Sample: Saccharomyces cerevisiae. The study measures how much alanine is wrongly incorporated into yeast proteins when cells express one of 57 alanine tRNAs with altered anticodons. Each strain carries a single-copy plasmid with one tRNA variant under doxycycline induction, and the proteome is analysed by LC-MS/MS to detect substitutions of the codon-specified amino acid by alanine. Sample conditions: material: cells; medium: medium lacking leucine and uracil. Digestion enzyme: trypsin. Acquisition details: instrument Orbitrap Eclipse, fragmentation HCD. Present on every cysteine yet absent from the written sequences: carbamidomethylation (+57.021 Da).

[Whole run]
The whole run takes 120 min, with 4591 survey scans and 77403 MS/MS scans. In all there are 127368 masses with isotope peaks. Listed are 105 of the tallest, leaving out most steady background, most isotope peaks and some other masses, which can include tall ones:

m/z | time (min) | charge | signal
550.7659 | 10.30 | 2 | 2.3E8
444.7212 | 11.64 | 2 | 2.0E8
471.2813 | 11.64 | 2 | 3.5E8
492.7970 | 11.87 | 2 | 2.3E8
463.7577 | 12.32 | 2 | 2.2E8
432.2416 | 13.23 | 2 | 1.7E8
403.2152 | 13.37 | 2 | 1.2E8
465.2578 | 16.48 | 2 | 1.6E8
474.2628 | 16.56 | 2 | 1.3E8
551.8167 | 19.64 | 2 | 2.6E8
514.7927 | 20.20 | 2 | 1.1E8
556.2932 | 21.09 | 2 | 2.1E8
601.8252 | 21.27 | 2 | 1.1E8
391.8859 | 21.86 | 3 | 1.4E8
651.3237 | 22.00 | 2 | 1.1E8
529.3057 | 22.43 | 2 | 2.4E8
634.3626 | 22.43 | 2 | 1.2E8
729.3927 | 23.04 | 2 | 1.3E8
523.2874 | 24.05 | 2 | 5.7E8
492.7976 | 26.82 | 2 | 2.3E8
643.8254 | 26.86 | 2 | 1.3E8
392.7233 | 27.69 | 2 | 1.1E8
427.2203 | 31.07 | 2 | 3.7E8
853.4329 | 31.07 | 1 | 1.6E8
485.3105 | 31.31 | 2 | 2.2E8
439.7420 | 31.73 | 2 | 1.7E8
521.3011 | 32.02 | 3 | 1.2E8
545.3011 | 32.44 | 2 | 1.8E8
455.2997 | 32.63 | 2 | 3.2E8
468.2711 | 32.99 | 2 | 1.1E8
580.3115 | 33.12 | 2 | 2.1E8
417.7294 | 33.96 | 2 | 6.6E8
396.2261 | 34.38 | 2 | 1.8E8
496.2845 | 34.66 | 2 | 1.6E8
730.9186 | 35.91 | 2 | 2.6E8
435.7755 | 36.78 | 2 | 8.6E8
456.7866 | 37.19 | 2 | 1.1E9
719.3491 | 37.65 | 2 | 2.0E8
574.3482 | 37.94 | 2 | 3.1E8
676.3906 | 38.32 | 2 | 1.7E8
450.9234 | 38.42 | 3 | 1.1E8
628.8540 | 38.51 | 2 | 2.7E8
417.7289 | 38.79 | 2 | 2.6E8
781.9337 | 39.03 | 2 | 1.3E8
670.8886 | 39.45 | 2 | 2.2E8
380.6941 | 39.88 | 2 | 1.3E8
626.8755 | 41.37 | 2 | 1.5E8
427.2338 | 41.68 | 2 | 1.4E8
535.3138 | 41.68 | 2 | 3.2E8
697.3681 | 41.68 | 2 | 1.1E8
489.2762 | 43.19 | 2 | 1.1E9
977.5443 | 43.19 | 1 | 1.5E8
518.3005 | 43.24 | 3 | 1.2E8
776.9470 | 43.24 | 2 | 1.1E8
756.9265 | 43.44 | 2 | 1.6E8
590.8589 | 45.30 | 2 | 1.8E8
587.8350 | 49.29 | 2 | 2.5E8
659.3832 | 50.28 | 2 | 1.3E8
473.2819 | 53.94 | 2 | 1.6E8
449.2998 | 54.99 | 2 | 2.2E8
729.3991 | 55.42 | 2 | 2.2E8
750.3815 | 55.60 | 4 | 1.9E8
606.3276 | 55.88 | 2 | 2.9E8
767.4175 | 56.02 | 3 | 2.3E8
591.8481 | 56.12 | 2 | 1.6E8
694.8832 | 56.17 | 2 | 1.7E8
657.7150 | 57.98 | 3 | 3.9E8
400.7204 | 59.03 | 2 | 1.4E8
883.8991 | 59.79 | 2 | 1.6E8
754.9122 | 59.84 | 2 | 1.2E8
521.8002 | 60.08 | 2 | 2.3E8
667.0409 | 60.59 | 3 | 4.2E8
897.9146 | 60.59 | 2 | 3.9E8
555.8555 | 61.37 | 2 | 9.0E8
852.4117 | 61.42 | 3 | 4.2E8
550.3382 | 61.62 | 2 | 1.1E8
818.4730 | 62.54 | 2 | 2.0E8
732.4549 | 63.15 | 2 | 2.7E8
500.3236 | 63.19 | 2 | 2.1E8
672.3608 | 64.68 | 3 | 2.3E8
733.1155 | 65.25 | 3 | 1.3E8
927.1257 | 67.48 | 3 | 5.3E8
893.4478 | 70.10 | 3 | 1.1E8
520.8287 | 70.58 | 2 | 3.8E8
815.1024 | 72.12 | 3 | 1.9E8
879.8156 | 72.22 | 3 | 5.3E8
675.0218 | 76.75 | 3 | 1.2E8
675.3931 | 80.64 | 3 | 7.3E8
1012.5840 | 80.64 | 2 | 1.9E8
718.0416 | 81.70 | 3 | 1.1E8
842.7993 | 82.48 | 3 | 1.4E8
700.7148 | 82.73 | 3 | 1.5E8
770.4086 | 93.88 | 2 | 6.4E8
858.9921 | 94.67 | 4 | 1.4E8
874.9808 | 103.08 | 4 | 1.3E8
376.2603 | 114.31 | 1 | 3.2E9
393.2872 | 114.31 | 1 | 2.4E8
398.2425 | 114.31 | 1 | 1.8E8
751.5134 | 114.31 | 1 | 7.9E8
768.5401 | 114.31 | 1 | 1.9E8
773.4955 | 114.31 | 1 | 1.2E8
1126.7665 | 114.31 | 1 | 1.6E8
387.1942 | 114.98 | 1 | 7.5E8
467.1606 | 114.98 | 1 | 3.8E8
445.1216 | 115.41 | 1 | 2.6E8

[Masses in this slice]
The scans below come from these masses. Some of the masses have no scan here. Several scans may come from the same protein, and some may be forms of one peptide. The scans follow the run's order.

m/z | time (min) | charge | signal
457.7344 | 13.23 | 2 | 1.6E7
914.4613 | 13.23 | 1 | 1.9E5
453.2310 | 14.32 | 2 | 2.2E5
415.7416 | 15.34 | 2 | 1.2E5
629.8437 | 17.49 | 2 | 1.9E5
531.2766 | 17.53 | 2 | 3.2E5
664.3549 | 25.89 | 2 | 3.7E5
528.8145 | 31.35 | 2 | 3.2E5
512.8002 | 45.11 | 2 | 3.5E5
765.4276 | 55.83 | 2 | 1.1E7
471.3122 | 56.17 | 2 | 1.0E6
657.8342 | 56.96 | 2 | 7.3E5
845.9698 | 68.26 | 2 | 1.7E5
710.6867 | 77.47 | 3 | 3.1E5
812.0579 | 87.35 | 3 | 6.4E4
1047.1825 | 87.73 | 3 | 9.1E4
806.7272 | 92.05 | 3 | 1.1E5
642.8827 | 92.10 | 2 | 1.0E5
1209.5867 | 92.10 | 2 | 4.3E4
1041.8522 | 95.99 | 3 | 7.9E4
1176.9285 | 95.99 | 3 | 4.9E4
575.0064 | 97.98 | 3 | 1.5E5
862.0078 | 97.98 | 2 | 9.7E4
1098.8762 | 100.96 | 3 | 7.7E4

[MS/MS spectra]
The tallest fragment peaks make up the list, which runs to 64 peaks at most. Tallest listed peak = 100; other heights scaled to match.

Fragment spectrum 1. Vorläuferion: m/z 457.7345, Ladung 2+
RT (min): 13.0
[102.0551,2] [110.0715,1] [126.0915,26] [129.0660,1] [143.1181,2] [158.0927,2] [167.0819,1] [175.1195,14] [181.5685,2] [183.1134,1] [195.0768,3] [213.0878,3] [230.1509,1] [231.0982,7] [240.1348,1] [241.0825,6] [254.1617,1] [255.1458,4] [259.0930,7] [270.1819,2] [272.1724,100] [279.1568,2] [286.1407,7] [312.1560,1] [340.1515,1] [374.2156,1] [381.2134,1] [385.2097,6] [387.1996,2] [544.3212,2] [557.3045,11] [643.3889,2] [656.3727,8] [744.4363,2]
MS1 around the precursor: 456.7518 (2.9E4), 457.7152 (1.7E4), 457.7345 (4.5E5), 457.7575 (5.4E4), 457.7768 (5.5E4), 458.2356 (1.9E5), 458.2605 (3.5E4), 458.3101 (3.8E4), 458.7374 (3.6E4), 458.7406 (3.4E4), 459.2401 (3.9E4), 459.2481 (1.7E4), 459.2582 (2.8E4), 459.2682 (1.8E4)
Rank 1: EEVK[+42.0106]DPR
Conf.: 99%
Source protein: NADPH dehydrogenase 2 (OYE2, Q03558)
Matched peaks: 175.1195 (y(1) +R); 272.1724 (y(2) +P); 387.1996 (y(3) +D); 557.3045 (y(4) +K[+42.0106]); 279.1568 (y(4)^2); 656.3727 (y(5) +V); 259.0930 (b(2) +EE); 158.0927 (y(1)-17); 254.1617 (y(2)-18); 255.1458 (y(2)-17); 241.0825 (b(2)-18); 340.1515 (b(3)-18); 102.0551 (a(1)); 231.0982 (a(2)); 213.0878 (DP internal); 270.1819 (VK[+42.0106] internal); 286.1407 (K[+42.0106]D internal); 385.2097 (VK[+42.0106]D internal); 126.0915 (imm(K(ac)-17)); 143.1181 (imm(K(ac)))

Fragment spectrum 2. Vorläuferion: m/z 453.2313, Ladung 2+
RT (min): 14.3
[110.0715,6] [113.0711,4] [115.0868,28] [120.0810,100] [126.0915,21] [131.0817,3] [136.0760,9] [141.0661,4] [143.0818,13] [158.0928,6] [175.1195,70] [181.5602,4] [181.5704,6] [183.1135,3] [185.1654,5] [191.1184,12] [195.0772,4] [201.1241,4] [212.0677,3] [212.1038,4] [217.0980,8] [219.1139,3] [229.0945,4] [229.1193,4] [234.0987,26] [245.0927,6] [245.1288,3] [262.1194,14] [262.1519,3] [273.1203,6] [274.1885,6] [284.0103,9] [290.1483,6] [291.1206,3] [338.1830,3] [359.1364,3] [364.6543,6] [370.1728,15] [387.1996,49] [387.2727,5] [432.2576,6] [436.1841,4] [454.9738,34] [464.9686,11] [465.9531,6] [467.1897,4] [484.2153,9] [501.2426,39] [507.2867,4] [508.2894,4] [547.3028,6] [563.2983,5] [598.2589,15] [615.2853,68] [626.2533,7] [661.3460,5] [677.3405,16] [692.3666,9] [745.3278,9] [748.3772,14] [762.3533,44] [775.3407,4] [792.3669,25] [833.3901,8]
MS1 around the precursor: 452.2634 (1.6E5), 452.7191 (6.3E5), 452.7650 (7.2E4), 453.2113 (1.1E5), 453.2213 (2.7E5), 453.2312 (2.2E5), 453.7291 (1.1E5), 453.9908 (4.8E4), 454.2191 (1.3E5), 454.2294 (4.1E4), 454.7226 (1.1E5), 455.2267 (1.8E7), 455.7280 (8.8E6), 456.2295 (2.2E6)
Rank 1: IDNMK[+42.0106]SR
Conf.: 99%
Source protein: 18S rRNA aminocarboxypropyltransferase (TSR3, Q12094)
Matched peaks: 175.1195 (y(1) +R); 262.1519 (y(2) +S); 432.2576 (y(3) +K[+42.0106]); 563.2983 (y(4) +M); 677.3405 (y(5) +N); 792.3669 (y(6) +D); 229.1193 (b(2) +ID); 158.0928 (y(1)-17); 775.3407 (y(6)-17); 201.1241 (a(2)); 126.0915 (imm(K(ac)-17))
Probably co-isolated: AAFNNPDR [z=2] - 143.0818 (b(2)); 290.1483 (b(3)); 387.1996 (y(3)); 501.2426 (y(4)); 615.2853 (y(5)); 762.3533 (y(6)); 833.3901 (y(7))

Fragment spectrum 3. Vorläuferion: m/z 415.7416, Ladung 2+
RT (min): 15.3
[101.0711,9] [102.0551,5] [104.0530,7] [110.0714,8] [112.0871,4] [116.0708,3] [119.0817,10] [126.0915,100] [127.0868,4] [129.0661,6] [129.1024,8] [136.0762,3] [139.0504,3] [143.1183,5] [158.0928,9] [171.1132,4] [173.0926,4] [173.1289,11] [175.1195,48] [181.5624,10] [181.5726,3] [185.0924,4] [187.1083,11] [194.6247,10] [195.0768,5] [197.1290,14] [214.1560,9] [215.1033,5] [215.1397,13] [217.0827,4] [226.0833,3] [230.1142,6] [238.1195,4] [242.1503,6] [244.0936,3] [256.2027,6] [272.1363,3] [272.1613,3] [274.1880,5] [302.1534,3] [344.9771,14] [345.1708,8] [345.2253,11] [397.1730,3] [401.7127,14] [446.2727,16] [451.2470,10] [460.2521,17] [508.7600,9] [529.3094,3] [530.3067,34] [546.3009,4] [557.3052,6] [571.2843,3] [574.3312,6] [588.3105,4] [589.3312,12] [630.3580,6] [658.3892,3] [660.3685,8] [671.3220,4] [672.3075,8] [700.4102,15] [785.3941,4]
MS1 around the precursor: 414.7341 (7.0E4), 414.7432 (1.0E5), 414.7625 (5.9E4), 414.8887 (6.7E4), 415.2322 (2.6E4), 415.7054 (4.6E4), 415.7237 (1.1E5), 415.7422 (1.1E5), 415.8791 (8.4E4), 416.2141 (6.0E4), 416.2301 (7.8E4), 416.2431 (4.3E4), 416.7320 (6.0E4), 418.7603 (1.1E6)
Rank 1: K[+42.0106]ALETAR
Conf.: 40%
Source protein: Large ribosomal subunit protein mL50 (MRPL13, Q02204), if the peptide is right
Matched peaks: 175.1195 (y(1) +R); 589.3312 (y(5)); 660.3685 (y(6) +A); 242.1503 (b(2) +K[+42.0106]A); 158.0928 (y(1)-17); 230.1142 (y(4)-17^2); 143.1183 (a(1)); 214.1560 (a(2)); 102.0551 (imm(E)); 112.0871 (imm(R-17)); 126.0915 (imm(K(ac)-17))

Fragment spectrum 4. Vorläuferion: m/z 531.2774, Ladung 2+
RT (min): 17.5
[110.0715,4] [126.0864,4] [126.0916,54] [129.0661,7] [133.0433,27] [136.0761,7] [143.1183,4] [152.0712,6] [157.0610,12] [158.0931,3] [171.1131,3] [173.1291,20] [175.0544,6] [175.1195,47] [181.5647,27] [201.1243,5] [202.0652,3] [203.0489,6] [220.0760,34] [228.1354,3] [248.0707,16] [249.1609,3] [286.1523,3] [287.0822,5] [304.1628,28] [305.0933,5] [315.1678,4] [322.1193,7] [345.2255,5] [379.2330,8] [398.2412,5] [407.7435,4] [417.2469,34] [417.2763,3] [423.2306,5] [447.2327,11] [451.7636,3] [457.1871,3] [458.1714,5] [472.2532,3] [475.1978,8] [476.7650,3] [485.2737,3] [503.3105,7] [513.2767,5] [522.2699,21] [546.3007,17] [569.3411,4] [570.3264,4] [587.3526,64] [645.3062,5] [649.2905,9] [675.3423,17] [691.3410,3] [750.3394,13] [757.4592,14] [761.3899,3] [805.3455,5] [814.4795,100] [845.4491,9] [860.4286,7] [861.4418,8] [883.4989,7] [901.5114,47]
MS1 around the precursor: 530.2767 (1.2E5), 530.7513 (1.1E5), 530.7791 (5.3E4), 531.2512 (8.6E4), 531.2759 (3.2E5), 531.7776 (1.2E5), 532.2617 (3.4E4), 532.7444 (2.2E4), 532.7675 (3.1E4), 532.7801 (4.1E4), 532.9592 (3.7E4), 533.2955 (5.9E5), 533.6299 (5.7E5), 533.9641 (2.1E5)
Rank 1: CSGK[+42.0106]K[+42.0106]LER
Conf.: 90%
Source protein: 18S rRNA aminocarboxypropyltransferase (TSR3, Q12094)
Matched peaks: 175.1195 (y(1) +R); 304.1628 (y(2) +E); 417.2469 (y(3) +L); 587.3526 (y(4) +K[+42.0106]); 757.4592 (y(5) +K[+42.0106]); 379.2330 (y(5)^2); 814.4795 (y(6) +G); 407.7435 (y(6)^2); 901.5114 (y(7) +S); 248.0707 (b(2) +CS); 305.0933 (b(3) +G); 475.1978 (b(4) +K[+42.0106]); 645.3062 (b(5) +K[+42.0106]); 158.0931 (y(1)-17); 286.1523 (y(2)-18); 569.3411 (y(4)-18); 570.3264 (y(4)-17); 883.4989 (y(7)-18); 287.0822 (b(3)-18); 457.1871 (b(4)-18); 458.1714 (b(4)-17); 133.0433 (a(1)); 220.0760 (a(2)); 522.2699 (prec-18^2); 228.1354 (GK[+42.0106] internal); 315.1678 (SGK[+42.0106] internal); 398.2412 (GK[+42.0106]K[+42.0106] internal); 485.2737 (SGK[+42.0106]K[+42.0106] internal); 126.0916 (imm(K(ac)-17)); 143.1183 (imm(K(ac)))

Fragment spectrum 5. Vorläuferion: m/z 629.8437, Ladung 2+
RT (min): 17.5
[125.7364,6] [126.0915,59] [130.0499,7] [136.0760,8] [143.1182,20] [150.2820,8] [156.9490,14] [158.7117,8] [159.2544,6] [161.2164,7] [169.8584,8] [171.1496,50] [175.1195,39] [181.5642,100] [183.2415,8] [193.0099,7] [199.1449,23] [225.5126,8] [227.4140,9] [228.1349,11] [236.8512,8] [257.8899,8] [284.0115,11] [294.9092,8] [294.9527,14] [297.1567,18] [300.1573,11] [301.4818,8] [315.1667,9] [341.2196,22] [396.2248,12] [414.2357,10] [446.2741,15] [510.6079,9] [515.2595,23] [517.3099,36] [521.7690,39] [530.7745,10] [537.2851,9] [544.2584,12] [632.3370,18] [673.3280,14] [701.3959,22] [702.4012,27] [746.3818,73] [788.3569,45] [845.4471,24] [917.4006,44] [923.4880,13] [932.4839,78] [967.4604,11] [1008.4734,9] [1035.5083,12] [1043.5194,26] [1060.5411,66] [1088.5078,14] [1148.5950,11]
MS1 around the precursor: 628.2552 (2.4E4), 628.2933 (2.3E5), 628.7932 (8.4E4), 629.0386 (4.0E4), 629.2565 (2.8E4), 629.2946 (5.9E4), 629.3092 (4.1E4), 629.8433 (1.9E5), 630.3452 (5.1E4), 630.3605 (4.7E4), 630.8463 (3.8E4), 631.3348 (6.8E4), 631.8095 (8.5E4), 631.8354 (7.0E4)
Rank 1: VVQSVNDATK[+42.0106]R
Conf.: 99%
Source protein: Probable serine/threonine-protein kinase HSL1 (HSL1, P34244)
Matched peaks: 175.1195 (y(1) +R); 446.2741 (y(3) +TK[+42.0106]); 517.3099 (y(4) +A); 632.3370 (y(5) +D); 746.3818 (y(6) +N); 845.4471 (y(7) +V); 932.4839 (y(8) +S); 1060.5411 (y(9) +Q); 530.7745 (y(9)^2); 199.1449 (b(2) +VV); 414.2357 (b(4) +QS); 1043.5194 (y(9)-17); 521.7690 (y(9)-18^2); 396.2248 (b(4)-18); 171.1496 (a(2)); 228.1349 (VQ internal); 297.1567 (VQS-18 internal); 315.1667 (VQS internal); 126.0915 (imm(K(ac)-17)); 143.1182 (imm(K(ac)))

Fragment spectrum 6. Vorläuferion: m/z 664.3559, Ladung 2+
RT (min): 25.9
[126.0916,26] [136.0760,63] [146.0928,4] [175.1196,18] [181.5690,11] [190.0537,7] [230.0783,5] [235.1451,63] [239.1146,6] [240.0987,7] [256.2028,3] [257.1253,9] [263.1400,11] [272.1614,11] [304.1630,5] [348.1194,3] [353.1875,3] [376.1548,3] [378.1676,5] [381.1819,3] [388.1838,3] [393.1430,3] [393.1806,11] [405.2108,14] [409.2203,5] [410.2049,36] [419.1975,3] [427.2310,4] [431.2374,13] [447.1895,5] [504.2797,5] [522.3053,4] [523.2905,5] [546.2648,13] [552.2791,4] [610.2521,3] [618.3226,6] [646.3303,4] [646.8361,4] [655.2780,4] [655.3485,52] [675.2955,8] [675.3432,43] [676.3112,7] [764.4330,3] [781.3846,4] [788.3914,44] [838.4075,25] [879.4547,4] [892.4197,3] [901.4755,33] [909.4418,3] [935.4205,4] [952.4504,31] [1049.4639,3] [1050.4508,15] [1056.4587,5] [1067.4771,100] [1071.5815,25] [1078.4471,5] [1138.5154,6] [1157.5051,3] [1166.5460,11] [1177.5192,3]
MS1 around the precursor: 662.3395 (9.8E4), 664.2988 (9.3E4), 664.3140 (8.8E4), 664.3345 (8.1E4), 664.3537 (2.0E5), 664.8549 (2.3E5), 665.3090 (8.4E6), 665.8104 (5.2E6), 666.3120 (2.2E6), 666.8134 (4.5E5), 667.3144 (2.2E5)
Rank 1: QQK[+42.0106]LLEDQQR
Conf.: 99%
Source protein: SWI/SNF chromatin-remodeling complex subunit SWI1 (SWI1, P09547)
Matched peaks: 175.1196 (y(1) +R); 431.2374 (y(3) +QQ); 546.2648 (y(4) +D); 788.3914 (y(6) +LE); 901.4755 (y(7) +L); 1071.5815 (y(8) +K[+42.0106]); 257.1253 (b(2) +QQ); 427.2310 (b(3) +K[+42.0106]); 239.1146 (b(2)-18); 240.0987 (b(2)-17); 409.2203 (b(3)-18); 410.2049 (b(3)-17); 522.3053 (b(4)-18); 523.2905 (b(4)-17); 764.4330 (b(6)-18); 879.4547 (b(7)-18); 655.3485 (prec-18^2); 126.0916 (imm(K(ac)-17))

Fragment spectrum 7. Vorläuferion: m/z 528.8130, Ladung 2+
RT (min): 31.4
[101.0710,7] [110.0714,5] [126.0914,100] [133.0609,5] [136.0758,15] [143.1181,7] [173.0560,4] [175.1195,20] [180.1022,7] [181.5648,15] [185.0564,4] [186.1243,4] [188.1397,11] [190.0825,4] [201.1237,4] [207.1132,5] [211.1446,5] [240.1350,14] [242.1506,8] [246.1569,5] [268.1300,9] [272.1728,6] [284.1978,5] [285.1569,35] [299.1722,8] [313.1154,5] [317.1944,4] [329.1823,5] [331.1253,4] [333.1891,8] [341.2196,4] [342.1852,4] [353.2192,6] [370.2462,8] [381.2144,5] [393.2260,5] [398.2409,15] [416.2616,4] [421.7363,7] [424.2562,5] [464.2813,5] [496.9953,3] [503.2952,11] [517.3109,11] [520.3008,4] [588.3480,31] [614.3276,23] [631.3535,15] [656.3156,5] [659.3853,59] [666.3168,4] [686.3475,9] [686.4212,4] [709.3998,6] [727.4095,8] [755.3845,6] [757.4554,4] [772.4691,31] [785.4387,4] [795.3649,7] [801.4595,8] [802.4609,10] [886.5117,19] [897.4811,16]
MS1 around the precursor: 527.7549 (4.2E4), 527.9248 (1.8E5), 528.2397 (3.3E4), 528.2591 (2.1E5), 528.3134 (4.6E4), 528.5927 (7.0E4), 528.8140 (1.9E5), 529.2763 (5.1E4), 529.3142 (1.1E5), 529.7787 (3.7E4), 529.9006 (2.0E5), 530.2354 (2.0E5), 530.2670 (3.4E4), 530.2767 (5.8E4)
Rank 1: K[+42.0106]NIAATVAAR
Conf.: 99%
Source protein: Probable serine/threonine-protein kinase HSL1 (HSL1, P34244)
Matched peaks: 175.1195 (y(1) +R); 246.1569 (y(2) +A); 317.1944 (y(3) +A); 416.2616 (y(4) +V); 517.3109 (y(5) +T); 588.3480 (y(6) +A); 659.3853 (y(7) +A); 772.4691 (y(8) +I); 886.5117 (y(9) +N); 285.1569 (b(2) +K[+42.0106]N); 398.2409 (b(3) +I); 268.1300 (b(2)-17); 381.2144 (b(3)-17); 143.1181 (a(1)); 370.2462 (a(3)); 520.3008 (prec-17^2); 242.1506 (VAA internal); 299.1722 (NIA internal); 126.0914 (imm(K(ac)-17))

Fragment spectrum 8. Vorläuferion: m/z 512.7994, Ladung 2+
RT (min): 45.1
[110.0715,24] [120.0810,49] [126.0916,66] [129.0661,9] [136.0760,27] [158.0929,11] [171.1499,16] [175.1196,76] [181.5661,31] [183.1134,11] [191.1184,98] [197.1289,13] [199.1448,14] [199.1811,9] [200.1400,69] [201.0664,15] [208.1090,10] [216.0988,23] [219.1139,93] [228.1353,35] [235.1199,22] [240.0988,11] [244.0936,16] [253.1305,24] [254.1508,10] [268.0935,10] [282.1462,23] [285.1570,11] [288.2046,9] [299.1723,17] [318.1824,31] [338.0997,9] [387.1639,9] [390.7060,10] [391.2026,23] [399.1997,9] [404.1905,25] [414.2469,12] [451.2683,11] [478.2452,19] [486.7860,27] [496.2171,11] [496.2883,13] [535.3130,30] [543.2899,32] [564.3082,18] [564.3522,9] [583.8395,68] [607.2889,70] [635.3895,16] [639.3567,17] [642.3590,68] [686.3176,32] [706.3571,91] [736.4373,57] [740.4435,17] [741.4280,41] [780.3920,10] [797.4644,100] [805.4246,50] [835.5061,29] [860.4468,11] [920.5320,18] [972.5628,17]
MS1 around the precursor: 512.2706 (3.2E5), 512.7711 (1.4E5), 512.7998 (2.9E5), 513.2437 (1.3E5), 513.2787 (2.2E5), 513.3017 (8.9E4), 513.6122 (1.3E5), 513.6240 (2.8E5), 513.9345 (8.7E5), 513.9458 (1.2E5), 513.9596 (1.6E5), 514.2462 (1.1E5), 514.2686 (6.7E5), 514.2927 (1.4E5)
Rank 1: NLGNIPAGLR
Conf.: 70%
Source protein: Proline utilization trans-activator (PUT3, P25502), if the peptide is right
Matched peaks: 175.1196 (y(1) +R); 288.2046 (y(2) +L); 740.4435 (y(7)); 797.4644 (y(8) +G); 228.1353 (b(2) +NL); 285.1570 (b(3) +G); 399.1997 (b(4) +N); 158.0929 (y(1)-17); 496.2883 (y(5)-17); 200.1400 (a(2))
Probably co-isolated: NEQPPHVTALYLR [z=3] - 244.0936 (b(2)); 451.2683 (y(3)); 564.3522 (y(4)); 635.3895 (y(5)); 736.4373 (y(6)); 835.5061 (y(7)); 972.5628 (y(8))

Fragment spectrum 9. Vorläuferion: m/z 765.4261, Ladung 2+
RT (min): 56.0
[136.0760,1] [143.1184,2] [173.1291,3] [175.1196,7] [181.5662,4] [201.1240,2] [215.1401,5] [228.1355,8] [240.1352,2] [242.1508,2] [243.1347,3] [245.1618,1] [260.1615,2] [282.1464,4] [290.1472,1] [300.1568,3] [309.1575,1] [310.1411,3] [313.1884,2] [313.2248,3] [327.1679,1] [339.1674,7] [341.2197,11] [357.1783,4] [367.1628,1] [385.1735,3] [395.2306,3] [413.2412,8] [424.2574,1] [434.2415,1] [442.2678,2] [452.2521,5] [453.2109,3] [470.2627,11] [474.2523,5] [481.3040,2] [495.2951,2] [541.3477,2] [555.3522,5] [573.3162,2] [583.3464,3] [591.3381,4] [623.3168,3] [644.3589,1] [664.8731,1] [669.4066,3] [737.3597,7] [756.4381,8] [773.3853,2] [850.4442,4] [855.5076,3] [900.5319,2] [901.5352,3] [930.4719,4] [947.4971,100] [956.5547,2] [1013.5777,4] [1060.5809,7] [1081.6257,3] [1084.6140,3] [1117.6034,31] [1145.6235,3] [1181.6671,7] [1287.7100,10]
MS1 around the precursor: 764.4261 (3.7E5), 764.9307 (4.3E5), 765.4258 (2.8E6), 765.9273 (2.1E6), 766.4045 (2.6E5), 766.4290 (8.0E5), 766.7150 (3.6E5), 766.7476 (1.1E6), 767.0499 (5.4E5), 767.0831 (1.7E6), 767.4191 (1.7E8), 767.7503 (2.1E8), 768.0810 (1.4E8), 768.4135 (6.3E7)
Rank 1: LEK[+42.0106]GLPLNK[+42.0106]YDR
Conf.: 90%
Source protein: NADPH dehydrogenase 2 (OYE2, Q03558)
Matched peaks: 175.1196 (y(1) +R); 290.1472 (y(2) +D); 453.2109 (y(3) +Y); 623.3168 (y(4) +K[+42.0106]); 737.3597 (y(5) +N); 850.4442 (y(6) +L); 947.4971 (y(7) +P); 474.2523 (y(7)^2); 1060.5809 (y(8) +L); 1117.6034 (y(9) +G); 1287.7100 (y(10) +K[+42.0106]); 644.3589 (y(10)^2); 243.1347 (b(2) +LE); 413.2412 (b(3) +K[+42.0106]); 470.2627 (b(4) +G); 583.3464 (b(5) +L); 930.4719 (y(7)-17); 395.2306 (b(3)-18); 452.2521 (b(4)-18); 215.1401 (a(2)); 442.2678 (a(4)); 555.3522 (a(5)); 228.1355 (K[+42.0106]G internal); 282.1464 (EK[+42.0106]-18 internal); 300.1568 (EK[+42.0106] internal); 339.1674 (EK[+42.0106]G-18 internal); 341.2197 (K[+42.0106]GL internal); 357.1783 (EK[+42.0106]G internal); 495.2951 (PLNK[+42.0106] internal); 773.3853 (PLNK[+42.0106]YD internal); 136.0760 (imm(Y)); 143.1184 (imm(K(ac)))

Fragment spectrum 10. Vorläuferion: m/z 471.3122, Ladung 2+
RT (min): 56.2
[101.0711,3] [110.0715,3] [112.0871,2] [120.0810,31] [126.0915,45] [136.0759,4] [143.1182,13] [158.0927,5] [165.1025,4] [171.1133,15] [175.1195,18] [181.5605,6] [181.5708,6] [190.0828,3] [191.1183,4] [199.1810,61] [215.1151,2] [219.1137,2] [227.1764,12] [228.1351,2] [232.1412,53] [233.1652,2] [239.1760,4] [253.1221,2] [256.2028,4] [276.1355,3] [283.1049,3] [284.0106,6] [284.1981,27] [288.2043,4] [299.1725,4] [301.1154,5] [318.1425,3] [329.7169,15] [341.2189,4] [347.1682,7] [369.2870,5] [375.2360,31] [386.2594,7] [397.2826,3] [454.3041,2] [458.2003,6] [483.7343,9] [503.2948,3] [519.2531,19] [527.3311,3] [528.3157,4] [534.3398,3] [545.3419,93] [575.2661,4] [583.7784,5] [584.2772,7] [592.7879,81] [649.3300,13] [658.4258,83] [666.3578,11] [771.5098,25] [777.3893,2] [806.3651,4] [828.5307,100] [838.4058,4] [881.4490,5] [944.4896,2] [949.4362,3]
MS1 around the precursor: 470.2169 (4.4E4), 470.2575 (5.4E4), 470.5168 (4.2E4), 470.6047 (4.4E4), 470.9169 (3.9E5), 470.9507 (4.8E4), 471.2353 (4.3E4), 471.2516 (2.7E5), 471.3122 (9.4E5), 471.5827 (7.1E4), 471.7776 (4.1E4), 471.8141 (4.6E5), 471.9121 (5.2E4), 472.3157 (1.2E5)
Rank 1: LGLIK[+42.0106]SLR
Conf.: 99%
Source protein: 18S rRNA aminocarboxypropyltransferase (TSR3, Q12094)
Matched peaks: 175.1195 (y(1) +R); 288.2043 (y(2) +L); 375.2360 (y(3) +S); 545.3419 (y(4) +K[+42.0106]); 658.4258 (y(5) +I); 329.7169 (y(5)^2); 771.5098 (y(6) +L); 386.2594 (y(6)^2); 828.5307 (y(7) +G); 171.1133 (b(2) +LG); 284.1981 (b(3) +L); 397.2826 (b(4) +I); 158.0927 (y(1)-17); 527.3311 (y(4)-18); 528.3157 (y(4)-17); 143.1182 (a(2)); 256.2028 (a(3)); 369.2870 (a(4)); 199.1810 (LI-28 internal); 227.1764 (LI internal); 454.3041 (GLIK[+42.0106] internal); 112.0871 (imm(R-17)); 126.0915 (imm(K(ac)-17))

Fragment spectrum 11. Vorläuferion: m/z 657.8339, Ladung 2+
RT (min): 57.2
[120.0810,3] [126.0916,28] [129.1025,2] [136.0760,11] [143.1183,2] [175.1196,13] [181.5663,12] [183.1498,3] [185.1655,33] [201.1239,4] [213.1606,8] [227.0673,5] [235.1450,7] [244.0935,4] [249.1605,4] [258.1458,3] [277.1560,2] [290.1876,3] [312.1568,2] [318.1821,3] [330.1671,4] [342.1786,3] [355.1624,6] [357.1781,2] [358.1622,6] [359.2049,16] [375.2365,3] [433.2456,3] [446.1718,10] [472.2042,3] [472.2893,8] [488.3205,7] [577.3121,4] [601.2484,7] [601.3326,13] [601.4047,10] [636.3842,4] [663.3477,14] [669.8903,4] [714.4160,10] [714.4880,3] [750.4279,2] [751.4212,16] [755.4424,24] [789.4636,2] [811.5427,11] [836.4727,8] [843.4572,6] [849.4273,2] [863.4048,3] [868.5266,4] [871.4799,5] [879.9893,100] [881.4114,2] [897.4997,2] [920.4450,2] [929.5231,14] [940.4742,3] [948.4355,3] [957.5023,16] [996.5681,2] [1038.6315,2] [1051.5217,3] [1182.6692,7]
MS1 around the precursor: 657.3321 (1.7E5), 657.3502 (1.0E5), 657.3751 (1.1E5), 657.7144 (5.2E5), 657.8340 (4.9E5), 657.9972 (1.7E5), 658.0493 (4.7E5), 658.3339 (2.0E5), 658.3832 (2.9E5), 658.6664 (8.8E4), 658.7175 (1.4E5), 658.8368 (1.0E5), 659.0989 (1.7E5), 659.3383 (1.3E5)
Rank 1: [+42.0106]-SDINEIEIPSR
Conf.: 99%
Source protein: AN1-type zinc finger protein TMC1 (TMC1, Q08422)
Matched peaks: 175.1196 (y(1) +R); 359.2049 (y(3) +PS); 472.2893 (y(4) +I); 601.3326 (y(5) +E); 714.4160 (y(6) +I); 843.4572 (y(7) +E); 957.5023 (y(8) +N); 358.1622 (b(3) +[+42.0106]-SDI); 472.2042 (b(4) +N); 601.2484 (b(5) +E); 342.1786 (y(3)-17); 940.4742 (y(8)-17); 227.0673 (b(2)-18); 330.1671 (a(3)); 357.1781 (INE internal)

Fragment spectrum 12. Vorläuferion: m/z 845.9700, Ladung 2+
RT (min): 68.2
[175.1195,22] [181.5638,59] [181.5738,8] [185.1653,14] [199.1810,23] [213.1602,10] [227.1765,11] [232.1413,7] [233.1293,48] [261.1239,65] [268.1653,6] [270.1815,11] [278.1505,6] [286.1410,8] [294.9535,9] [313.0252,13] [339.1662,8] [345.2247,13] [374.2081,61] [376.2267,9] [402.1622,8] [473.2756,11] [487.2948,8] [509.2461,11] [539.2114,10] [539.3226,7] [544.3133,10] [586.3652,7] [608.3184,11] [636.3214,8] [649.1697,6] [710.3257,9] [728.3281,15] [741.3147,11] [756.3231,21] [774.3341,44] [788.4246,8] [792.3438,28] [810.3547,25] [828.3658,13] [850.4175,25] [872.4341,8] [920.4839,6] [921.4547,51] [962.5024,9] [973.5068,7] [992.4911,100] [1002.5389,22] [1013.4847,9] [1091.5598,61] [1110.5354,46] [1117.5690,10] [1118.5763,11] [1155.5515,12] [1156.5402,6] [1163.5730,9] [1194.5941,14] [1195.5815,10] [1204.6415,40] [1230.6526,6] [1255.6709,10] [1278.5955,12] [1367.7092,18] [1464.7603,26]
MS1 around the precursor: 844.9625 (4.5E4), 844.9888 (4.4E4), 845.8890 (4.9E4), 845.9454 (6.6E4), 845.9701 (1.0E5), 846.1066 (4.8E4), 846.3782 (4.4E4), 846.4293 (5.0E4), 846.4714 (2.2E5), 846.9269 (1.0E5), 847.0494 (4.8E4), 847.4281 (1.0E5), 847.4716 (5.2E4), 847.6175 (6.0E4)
Rank 1: LLPYLVAANQVNYGR
Conf.: 99%
Source protein: 18S rRNA aminocarboxypropyltransferase (TSR3, Q12094)
Matched peaks: 175.1195 (y(1) +R); 232.1413 (y(2) +G); 509.2461 (y(4) +NY); 608.3184 (y(5) +V); 850.4175 (y(7) +NQ); 921.4547 (y(8) +A); 992.4911 (y(9) +A); 1091.5598 (y(10) +V); 1204.6415 (y(11) +L); 1367.7092 (y(12) +Y); 1464.7603 (y(13) +P); 227.1765 (b(2) +LL); 487.2948 (b(4) +PY); 199.1810 (a(2)); 374.2081 (LPY internal); 376.2267 (YLV internal); 473.2756 (PYLV internal); 544.3133 (PYLVA internal)

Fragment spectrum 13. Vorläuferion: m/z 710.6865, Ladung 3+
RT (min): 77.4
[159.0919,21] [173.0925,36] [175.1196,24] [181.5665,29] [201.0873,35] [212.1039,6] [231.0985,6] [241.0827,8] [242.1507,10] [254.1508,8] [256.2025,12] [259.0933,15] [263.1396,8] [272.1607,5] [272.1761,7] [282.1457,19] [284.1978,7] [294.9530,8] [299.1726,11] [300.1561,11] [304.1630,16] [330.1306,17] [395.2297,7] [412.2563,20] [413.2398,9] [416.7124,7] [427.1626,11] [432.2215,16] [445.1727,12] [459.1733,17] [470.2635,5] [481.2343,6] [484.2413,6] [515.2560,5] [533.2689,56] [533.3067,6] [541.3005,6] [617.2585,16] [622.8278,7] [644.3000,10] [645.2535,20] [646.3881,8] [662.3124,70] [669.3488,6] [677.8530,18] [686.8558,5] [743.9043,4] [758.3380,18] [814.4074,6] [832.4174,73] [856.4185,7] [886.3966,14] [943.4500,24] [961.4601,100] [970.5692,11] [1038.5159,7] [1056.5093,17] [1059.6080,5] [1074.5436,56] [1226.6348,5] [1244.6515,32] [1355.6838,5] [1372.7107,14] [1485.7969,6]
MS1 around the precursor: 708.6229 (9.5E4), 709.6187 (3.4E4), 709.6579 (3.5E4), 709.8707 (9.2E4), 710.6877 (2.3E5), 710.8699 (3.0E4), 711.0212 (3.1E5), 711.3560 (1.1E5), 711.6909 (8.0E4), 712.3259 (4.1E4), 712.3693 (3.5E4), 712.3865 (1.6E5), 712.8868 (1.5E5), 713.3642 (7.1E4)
Rank 1: AEEEWLQK[+42.0106]LEK[+42.0106]ETQER
Conf.: 90%
Source protein: 18S rRNA aminocarboxypropyltransferase (TSR3, Q12094)
Matched peaks: 175.1196 (y(1) +R); 304.1630 (y(2) +E); 432.2215 (y(3) +Q); 533.2689 (y(4) +T); 662.3124 (y(5) +E); 832.4174 (y(6) +K[+42.0106]); 416.7124 (y(6)^2); 961.4601 (y(7) +E); 481.2343 (y(7)^2); 1074.5436 (y(8) +L); 1244.6515 (y(9) +K[+42.0106]); 622.8278 (y(9)^2); 1372.7107 (y(10) +Q); 686.8558 (y(10)^2); 1485.7969 (y(11) +L); 201.0873 (b(2) +AE); 330.1306 (b(3) +E); 459.1733 (b(4) +E); 645.2535 (b(5) +W); 758.3380 (b(6) +L); 886.3966 (b(7) +Q); 1056.5093 (b(8) +K[+42.0106]); 515.2560 (y(4)-18); 644.3000 (y(5)-18); 814.4074 (y(6)-18); 943.4500 (y(7)-18); 1226.6348 (y(9)-18); 1355.6838 (y(10)-17); 677.8530 (y(10)-18^2); 173.0925 (a(2)); 617.2585 (a(5)); 231.0985 (ET internal); 241.0827 (EE-18 internal); 242.1507 (LQ internal); 256.2025 (K[+42.0106]L-28 internal); 259.0933 (EE internal); 272.1607 (EK[+42.0106]-28 internal); 282.1457 (EK[+42.0106]-18 internal); 284.1978 (K[+42.0106]L internal); 299.1726 (QK[+42.0106] internal); 300.1561 (EK[+42.0106] internal); 395.2297 (K[+42.0106]LE-18 internal); 412.2563 (LQK[+42.0106] internal); 413.2398 (K[+42.0106]LE internal); 427.1626 (EEW-18 internal); 445.1727 (EEW internal); 541.3005 (QK[+42.0106]LE internal); 159.0919 (imm(W))

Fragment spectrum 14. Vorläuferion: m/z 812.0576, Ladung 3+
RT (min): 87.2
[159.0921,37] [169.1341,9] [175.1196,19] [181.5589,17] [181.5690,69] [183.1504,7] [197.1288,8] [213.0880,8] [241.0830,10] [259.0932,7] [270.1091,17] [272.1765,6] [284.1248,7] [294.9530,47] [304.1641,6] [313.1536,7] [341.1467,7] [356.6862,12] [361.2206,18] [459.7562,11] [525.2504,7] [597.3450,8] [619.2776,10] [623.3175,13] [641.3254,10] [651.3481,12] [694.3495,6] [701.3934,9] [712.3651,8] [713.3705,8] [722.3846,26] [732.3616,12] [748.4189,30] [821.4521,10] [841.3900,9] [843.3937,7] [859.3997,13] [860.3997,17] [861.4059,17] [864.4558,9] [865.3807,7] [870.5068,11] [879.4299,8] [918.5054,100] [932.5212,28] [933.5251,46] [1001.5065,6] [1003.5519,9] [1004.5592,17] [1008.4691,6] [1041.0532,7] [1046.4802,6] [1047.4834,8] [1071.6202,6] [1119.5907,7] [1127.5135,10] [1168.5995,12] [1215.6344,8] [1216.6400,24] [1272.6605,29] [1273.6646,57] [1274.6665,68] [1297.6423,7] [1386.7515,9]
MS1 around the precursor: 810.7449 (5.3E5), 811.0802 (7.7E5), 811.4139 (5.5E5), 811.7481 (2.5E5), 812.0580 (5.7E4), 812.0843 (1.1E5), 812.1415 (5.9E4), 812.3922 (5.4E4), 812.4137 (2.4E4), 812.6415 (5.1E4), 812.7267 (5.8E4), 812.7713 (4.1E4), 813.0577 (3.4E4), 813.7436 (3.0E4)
Rank 1: LM[+15.9949]QTEIFEEESYPVASLFER
Conf.: 99%
Source protein: DNA replication licensing factor MCM3 (MCM3, P24279)
Matched peaks: 175.1196 (y(1) +R); 304.1641 (y(2) +E); 651.3481 (y(5) +SLF); 722.3846 (y(6) +A); 821.4521 (y(7) +V); 918.5054 (y(8) +P); 459.7562 (y(8)^2); 1168.5995 (y(10) +SY); 1297.6423 (y(11) +E); 619.2776 (b(5)); 732.3616 (b(6) +I); 879.4299 (b(7) +F); 1008.4691 (b(8) +E); 843.3937 (y(14)-17^2); 197.1288 (b(2)-64)

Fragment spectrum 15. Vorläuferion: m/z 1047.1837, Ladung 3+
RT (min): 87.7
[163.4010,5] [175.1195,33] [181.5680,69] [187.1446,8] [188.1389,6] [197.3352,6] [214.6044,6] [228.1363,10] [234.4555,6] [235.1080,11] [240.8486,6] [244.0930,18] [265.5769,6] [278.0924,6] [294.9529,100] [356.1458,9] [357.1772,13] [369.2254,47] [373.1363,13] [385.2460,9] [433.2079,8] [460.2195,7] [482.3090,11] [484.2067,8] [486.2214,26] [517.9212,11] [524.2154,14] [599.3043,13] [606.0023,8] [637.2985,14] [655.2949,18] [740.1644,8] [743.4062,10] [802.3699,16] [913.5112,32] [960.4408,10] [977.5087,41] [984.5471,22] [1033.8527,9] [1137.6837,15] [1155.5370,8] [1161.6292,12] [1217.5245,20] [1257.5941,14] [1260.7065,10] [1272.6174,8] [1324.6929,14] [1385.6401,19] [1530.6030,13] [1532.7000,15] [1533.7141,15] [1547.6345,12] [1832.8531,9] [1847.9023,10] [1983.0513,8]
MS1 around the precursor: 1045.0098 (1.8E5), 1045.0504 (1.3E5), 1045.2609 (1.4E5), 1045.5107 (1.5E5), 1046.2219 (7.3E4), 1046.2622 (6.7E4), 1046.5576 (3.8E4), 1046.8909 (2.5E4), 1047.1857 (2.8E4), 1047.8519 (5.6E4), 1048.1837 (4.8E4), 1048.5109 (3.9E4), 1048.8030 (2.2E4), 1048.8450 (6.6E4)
Rank 1: INEELPEEEK[+42.0106]FSAQEYLAGLK[+42.0106]IM[+15.9949]SDR
Conf.: 35%
Source protein: DNA replication licensing factor MCM3 (MCM3, P24279), if the peptide is right
Matched peaks: 175.1195 (y(1) +R); 524.2154 (y(4) +M[+15.9949]SD); 637.2985 (y(5) +I); 977.5087 (y(8) +GLK[+42.0106]); 1161.6292 (y(10) +LA); 1324.6929 (y(11) +Y); 228.1363 (b(2) +IN); 357.1772 (b(3) +E); 486.2214 (b(4) +E); 599.3043 (b(5) +L); 460.2195 (y(4)-64); 743.4062 (y(6)-64); 913.5112 (y(8)-64); 984.5471 (y(9)-64); 356.1458 (PEE internal); 373.1363 (NEE internal); 655.2949 (PEEEK[+42.0106] internal)

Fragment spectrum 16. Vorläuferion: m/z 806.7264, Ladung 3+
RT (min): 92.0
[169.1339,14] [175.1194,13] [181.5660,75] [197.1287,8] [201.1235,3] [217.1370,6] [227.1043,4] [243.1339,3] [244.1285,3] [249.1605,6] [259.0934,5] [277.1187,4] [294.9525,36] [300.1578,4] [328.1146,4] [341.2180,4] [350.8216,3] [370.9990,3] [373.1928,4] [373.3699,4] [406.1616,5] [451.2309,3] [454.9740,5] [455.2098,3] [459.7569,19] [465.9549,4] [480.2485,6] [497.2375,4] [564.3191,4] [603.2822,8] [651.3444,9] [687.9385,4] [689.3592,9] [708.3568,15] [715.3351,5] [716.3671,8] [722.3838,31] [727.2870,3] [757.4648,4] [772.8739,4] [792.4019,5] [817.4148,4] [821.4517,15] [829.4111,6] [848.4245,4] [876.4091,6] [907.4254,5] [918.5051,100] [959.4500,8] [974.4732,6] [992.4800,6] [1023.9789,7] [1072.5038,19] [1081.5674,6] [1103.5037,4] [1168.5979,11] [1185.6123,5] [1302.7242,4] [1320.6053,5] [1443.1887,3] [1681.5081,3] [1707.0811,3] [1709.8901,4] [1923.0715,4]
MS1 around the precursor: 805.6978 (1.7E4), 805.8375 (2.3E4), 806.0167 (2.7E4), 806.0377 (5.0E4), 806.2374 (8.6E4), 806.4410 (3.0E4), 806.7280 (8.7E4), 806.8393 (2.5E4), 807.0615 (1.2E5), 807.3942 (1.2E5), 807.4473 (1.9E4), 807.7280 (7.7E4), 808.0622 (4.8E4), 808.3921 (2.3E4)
Compared with scan 14, the neutral mass is about 15.99 Da lighter. Shared peaks include that scan's y(1), y(5), y(6), y(7), y(8), y(8)^2 and y(10). Shifted by that mass: scan 14's b(5) to 603.2822, b(6) to 716.3671, b(8) to 992.4800.
Rank 1: LMQTEIFEEESYPVASLFER
Conf.: 99%
Source protein: DNA replication licensing factor MCM3 (MCM3, P24279)
Matched peaks: 175.1194 (y(1) +R); 451.2309 (y(3) +FE); 564.3191 (y(4) +L); 651.3444 (y(5) +S); 722.3838 (y(6) +A); 821.4517 (y(7) +V); 918.5051 (y(8) +P); 459.7569 (y(8)^2); 1081.5674 (y(9) +Y); 1168.5979 (y(10) +S); 373.1928 (b(3) +LMQ); 603.2822 (b(5) +TE); 716.3671 (b(6) +I); 992.4800 (b(8) +FE); 974.4732 (b(8)-18); 1103.5037 (b(9)-18); 217.1370 (a(2)); 169.1339 (PV-28 internal); 197.1287 (PV internal); 201.1235 (SL internal); 243.1339 (EI internal); 259.0934 (EE internal); 277.1187 (FE internal); 406.1616 (FEE internal)

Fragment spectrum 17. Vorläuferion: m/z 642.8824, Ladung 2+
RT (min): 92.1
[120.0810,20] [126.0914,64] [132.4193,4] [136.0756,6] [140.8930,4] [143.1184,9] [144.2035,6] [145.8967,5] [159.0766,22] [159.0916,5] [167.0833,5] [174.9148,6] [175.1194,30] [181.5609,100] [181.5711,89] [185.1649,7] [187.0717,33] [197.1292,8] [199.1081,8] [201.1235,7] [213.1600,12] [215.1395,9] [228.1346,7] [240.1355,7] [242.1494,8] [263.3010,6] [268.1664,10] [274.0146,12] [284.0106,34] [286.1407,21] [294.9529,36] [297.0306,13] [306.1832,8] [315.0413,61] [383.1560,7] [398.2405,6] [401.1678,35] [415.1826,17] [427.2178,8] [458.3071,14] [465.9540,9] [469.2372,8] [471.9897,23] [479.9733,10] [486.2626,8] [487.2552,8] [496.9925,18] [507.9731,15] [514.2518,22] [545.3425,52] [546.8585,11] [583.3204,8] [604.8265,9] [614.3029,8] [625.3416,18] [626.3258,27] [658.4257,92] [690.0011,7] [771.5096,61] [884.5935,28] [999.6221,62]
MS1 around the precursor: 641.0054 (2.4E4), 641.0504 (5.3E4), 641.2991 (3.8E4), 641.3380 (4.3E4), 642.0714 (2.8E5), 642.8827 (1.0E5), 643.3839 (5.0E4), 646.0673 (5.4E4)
Rank 1: DAVDLLISK[+42.0106]LR
Conf.: 99%
Source protein: BNI1-related protein 1 (BNR1, P40450)
Matched peaks: 175.1194 (y(1) +R); 458.3071 (y(3) +K[+42.0106]L); 545.3425 (y(4) +S); 658.4257 (y(5) +I); 771.5096 (y(6) +L); 884.5935 (y(7) +L); 999.6221 (y(8) +D); 187.0717 (b(2) +DA); 286.1407 (b(3) +V); 401.1678 (b(4) +D); 514.2518 (b(5) +L); 383.1560 (b(4)-18); 159.0766 (a(2)); 126.0914 (imm(K(ac)-17)); 143.1184 (imm(K(ac)))

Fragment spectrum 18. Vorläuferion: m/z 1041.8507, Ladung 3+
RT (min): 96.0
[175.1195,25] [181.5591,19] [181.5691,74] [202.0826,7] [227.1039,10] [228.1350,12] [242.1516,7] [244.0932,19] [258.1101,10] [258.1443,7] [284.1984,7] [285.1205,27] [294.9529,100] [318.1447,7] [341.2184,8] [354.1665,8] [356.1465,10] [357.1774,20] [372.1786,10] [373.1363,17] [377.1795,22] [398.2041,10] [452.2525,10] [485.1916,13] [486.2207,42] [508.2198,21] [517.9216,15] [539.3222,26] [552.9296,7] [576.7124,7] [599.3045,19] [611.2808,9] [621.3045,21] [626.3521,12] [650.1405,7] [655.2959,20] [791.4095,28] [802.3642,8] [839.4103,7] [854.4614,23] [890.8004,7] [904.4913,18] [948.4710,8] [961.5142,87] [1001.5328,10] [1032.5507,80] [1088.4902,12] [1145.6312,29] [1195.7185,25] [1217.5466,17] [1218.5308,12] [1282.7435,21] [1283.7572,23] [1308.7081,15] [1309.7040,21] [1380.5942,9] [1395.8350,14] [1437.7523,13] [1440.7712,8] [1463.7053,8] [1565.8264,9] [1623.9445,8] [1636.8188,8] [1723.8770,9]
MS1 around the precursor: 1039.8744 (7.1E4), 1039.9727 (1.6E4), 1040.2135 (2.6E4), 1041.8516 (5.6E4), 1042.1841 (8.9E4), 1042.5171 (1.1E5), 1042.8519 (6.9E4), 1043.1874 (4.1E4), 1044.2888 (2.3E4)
Rank 1: INEELPEEEK[+42.0106]FSAQEYLAGLK[+42.0106]IMSDR
Conf.: 90%
Source protein: DNA replication licensing factor MCM3 (MCM3, P24279)
Matched peaks: 175.1195 (y(1) +R); 377.1795 (y(3) +SD); 508.2198 (y(4) +M); 621.3045 (y(5) +I); 791.4095 (y(6) +K[+42.0106]); 904.4913 (y(7) +L); 961.5142 (y(8) +G); 1032.5507 (y(9) +A); 1145.6312 (y(10) +L); 1308.7081 (y(11) +Y); 1437.7523 (y(12) +E); 1723.8770 (y(15) +SAQ); 228.1350 (b(2) +IN); 357.1774 (b(3) +E); 486.2207 (b(4) +E); 599.3045 (b(5) +L); 242.1516 (LAG internal); 341.2184 (GLK[+42.0106] internal); 354.1665 (EEL-18 internal); 356.1465 (PEE internal); 372.1786 (EEL internal); 373.1363 (NEE internal); 485.1916 (PEEE internal); 655.2959 (PEEEK[+42.0106] internal); 802.3642 (PEEEK[+42.0106]F internal); 1309.7040 (y(11) 13C)

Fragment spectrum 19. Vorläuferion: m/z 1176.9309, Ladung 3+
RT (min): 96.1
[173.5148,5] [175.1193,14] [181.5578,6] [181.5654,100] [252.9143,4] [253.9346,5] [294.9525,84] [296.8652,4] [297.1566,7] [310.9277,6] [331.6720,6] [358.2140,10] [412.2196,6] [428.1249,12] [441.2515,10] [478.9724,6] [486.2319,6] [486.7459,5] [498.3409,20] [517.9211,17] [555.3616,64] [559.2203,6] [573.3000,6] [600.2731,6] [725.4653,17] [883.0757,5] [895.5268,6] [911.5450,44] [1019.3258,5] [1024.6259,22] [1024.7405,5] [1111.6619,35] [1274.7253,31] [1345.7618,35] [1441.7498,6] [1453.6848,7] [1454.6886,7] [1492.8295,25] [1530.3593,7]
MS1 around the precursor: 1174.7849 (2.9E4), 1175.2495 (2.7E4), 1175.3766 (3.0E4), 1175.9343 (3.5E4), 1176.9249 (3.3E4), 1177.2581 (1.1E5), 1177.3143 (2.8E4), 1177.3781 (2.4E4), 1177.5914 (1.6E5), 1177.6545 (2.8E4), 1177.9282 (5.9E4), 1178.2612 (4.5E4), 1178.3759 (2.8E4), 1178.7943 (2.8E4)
Rank 1: VTNPFLTEGEGEYNGGSNK[+42.0106]FAYSIWK[+42.0106]GPIIR
Conf.: 35%
Source protein: NADPH dehydrogenase 2 (OYE2, Q03558), if the peptide is right
Matched peaks: 175.1193 (y(1) +R); 498.3409 (y(4) +PII); 555.3616 (y(5) +G); 725.4653 (y(6) +K[+42.0106]); 911.5450 (y(7) +W); 1024.6259 (y(8) +I); 1111.6619 (y(9) +S); 1274.7253 (y(10) +Y); 1345.7618 (y(11) +A); 1492.8295 (y(12) +F); 412.2196 (b(4)); 297.1566 (b(3)-18); 358.2140 (PFL internal)

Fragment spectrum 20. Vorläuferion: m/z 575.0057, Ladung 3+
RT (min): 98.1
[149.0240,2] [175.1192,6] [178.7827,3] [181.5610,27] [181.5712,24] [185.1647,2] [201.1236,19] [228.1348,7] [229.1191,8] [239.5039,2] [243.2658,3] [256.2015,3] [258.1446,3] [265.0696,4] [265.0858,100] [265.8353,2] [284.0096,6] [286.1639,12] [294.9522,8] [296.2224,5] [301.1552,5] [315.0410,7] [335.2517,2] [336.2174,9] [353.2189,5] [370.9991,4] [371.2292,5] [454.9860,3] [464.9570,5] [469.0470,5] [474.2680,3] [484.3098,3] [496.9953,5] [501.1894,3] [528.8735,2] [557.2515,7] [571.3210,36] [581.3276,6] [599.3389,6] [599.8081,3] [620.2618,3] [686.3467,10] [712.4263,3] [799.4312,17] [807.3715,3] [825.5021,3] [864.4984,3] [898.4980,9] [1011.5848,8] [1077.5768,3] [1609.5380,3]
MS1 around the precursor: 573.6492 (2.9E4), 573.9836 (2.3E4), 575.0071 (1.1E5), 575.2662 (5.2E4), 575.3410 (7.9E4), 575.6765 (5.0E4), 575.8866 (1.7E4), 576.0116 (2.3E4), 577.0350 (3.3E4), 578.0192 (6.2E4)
Rank 1: DLISK[+42.0106]ILVIDPEK[+42.0106]R
Conf.: 90%
Source protein: Probable serine/threonine-protein kinase HSL1 (HSL1, P34244)
Matched peaks: 175.1192 (y(1) +R); 474.2680 (y(3) +EK[+42.0106]); 571.3210 (y(4) +P); 286.1639 (y(4)^2); 686.3467 (y(5) +D); 799.4312 (y(6) +I); 898.4980 (y(7) +V); 1011.5848 (y(8) +L); 229.1191 (b(2) +DL); 599.3389 (b(5) +ISK[+42.0106]); 712.4263 (b(6) +I); 825.5021 (b(7) +L); 581.3276 (b(5)-18); 201.1236 (a(2)); 353.2189 (ISK[+42.0106]-18 internal); 371.2292 (ISK[+42.0106] internal); 484.3098 (LISK[+42.0106] internal)

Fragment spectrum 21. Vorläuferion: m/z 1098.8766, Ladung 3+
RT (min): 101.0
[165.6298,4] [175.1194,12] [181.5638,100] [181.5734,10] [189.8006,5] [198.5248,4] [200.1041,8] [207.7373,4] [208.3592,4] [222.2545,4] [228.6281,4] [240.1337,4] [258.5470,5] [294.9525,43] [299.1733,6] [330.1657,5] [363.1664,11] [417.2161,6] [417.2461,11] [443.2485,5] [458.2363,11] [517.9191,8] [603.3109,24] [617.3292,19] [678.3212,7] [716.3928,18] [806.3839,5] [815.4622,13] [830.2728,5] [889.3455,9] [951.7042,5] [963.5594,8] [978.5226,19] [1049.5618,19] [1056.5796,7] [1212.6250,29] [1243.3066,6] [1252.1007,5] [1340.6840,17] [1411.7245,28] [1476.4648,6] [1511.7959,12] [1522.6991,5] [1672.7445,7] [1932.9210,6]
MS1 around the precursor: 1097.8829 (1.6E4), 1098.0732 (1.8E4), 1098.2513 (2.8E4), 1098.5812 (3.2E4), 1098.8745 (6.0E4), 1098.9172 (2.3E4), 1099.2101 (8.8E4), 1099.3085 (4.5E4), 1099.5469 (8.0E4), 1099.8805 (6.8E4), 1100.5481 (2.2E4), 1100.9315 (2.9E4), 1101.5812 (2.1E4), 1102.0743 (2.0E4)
Rank 1: LSPYGVFNSM[+15.9949]SGGAETGIVAQYAYVLGELER
Conf.: 90%
Source protein: NADPH dehydrogenase 2 (OYE2, Q03558)
Matched peaks: 175.1194 (y(1) +R); 417.2461 (y(3) +LE); 603.3109 (y(5) +GE); 716.3928 (y(6) +L); 815.4622 (y(7) +V); 978.5226 (y(8) +Y); 1049.5618 (y(9) +A); 1212.6250 (y(10) +Y); 1340.6840 (y(11) +Q); 1411.7245 (y(12) +A); 617.3292 (b(6)); 299.1733 (VAQ internal); 363.1664 (AQY internal); 417.2161 (PYGV internal); 678.3212 (PYGVFN internal)

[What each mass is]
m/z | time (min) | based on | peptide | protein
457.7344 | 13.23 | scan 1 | EEVK[+42.0106]DPR | OYE2
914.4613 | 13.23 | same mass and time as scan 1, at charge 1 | EEVK[+42.0106]DPR | OYE2
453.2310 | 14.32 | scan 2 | IDNMK[+42.0106]SR | TSR3
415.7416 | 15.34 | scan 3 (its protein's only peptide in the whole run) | K[+42.0106]ALETAR (only a guess) | MRPL13, if the peptide is right (rests on one peptide)
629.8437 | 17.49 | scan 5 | VVQSVNDATK[+42.0106]R | HSL1
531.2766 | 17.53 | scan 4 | CSGK[+42.0106]K[+42.0106]LER | TSR3
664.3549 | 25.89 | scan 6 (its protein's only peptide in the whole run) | QQK[+42.0106]LLEDQQR | SWI1 (rests on one peptide)
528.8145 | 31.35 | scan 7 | K[+42.0106]NIAATVAAR | HSL1
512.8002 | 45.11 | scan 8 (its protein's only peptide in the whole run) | NLGNIPAGLR (uncertain) | PUT3, if the peptide is right (rests on one peptide)
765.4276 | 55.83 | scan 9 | LEK[+42.0106]GLPLNK[+42.0106]YDR | OYE2
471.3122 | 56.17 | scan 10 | LGLIK[+42.0106]SLR | TSR3
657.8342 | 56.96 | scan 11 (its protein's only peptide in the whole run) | [+42.0106]-SDINEIEIPSR | TMC1 (rests on one peptide)
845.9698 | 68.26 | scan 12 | LLPYLVAANQVNYGR | TSR3
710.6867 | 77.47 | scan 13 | AEEEWLQK[+42.0106]LEK[+42.0106]ETQER | TSR3
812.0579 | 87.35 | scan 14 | LM[+15.9949]QTEIFEEESYPVASLFER | MCM3
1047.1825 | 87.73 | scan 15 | INEELPEEEK[+42.0106]FSAQEYLAGLK[+42.0106]IM[+15.9949]SDR (only a guess) | MCM3, if the peptide is right
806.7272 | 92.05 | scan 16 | LMQTEIFEEESYPVASLFER | MCM3
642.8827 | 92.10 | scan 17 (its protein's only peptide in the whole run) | DAVDLLISK[+42.0106]LR | BNR1 (rests on one peptide)
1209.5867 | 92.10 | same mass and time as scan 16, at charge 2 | LMQTEIFEEESYPVASLFER | MCM3
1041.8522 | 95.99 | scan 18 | INEELPEEEK[+42.0106]FSAQEYLAGLK[+42.0106]IMSDR | MCM3
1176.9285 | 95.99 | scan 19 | VTNPFLTEGEGEYNGGSNK[+42.0106]FAYSIWK[+42.0106]GPIIR (only a guess) | OYE2, if the peptide is right
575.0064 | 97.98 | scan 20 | DLISK[+42.0106]ILVIDPEK[+42.0106]R | HSL1
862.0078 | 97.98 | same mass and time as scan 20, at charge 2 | DLISK[+42.0106]ILVIDPEK[+42.0106]R | HSL1
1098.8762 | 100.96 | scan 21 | LSPYGVFNSM[+15.9949]SGGAETGIVAQYAYVLGELER | OYE2

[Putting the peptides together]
- Scans 1, 9 and 21: 3 peptides of NADPH dehydrogenase 2 (OYE2, Q03558). These scans cover residues 245-275, 336-342 and 361-372 of its 400 residues. Scan 19 may belong here too.
- Scans 2, 4, 10, 12 and 13: 5 peptides of 18S rRNA aminocarboxypropyltransferase (TSR3, Q12094). These scans cover residues 61-76, 132-146, 205-220 and 276-282 of its 313 residues.
- Scans 5, 7 and 20: 3 peptides of Probable serine/threonine-protein kinase HSL1 (HSL1, P34244). These scans cover residues 45-55, 344-357 and 654-663 of its 1518 residues.
- Scans 14, 16 and 18: 2 peptides of DNA replication licensing factor MCM3 (MCM3, P24279). These scans cover residues 913-958 of its 971 residues. Scan 15 may belong here too.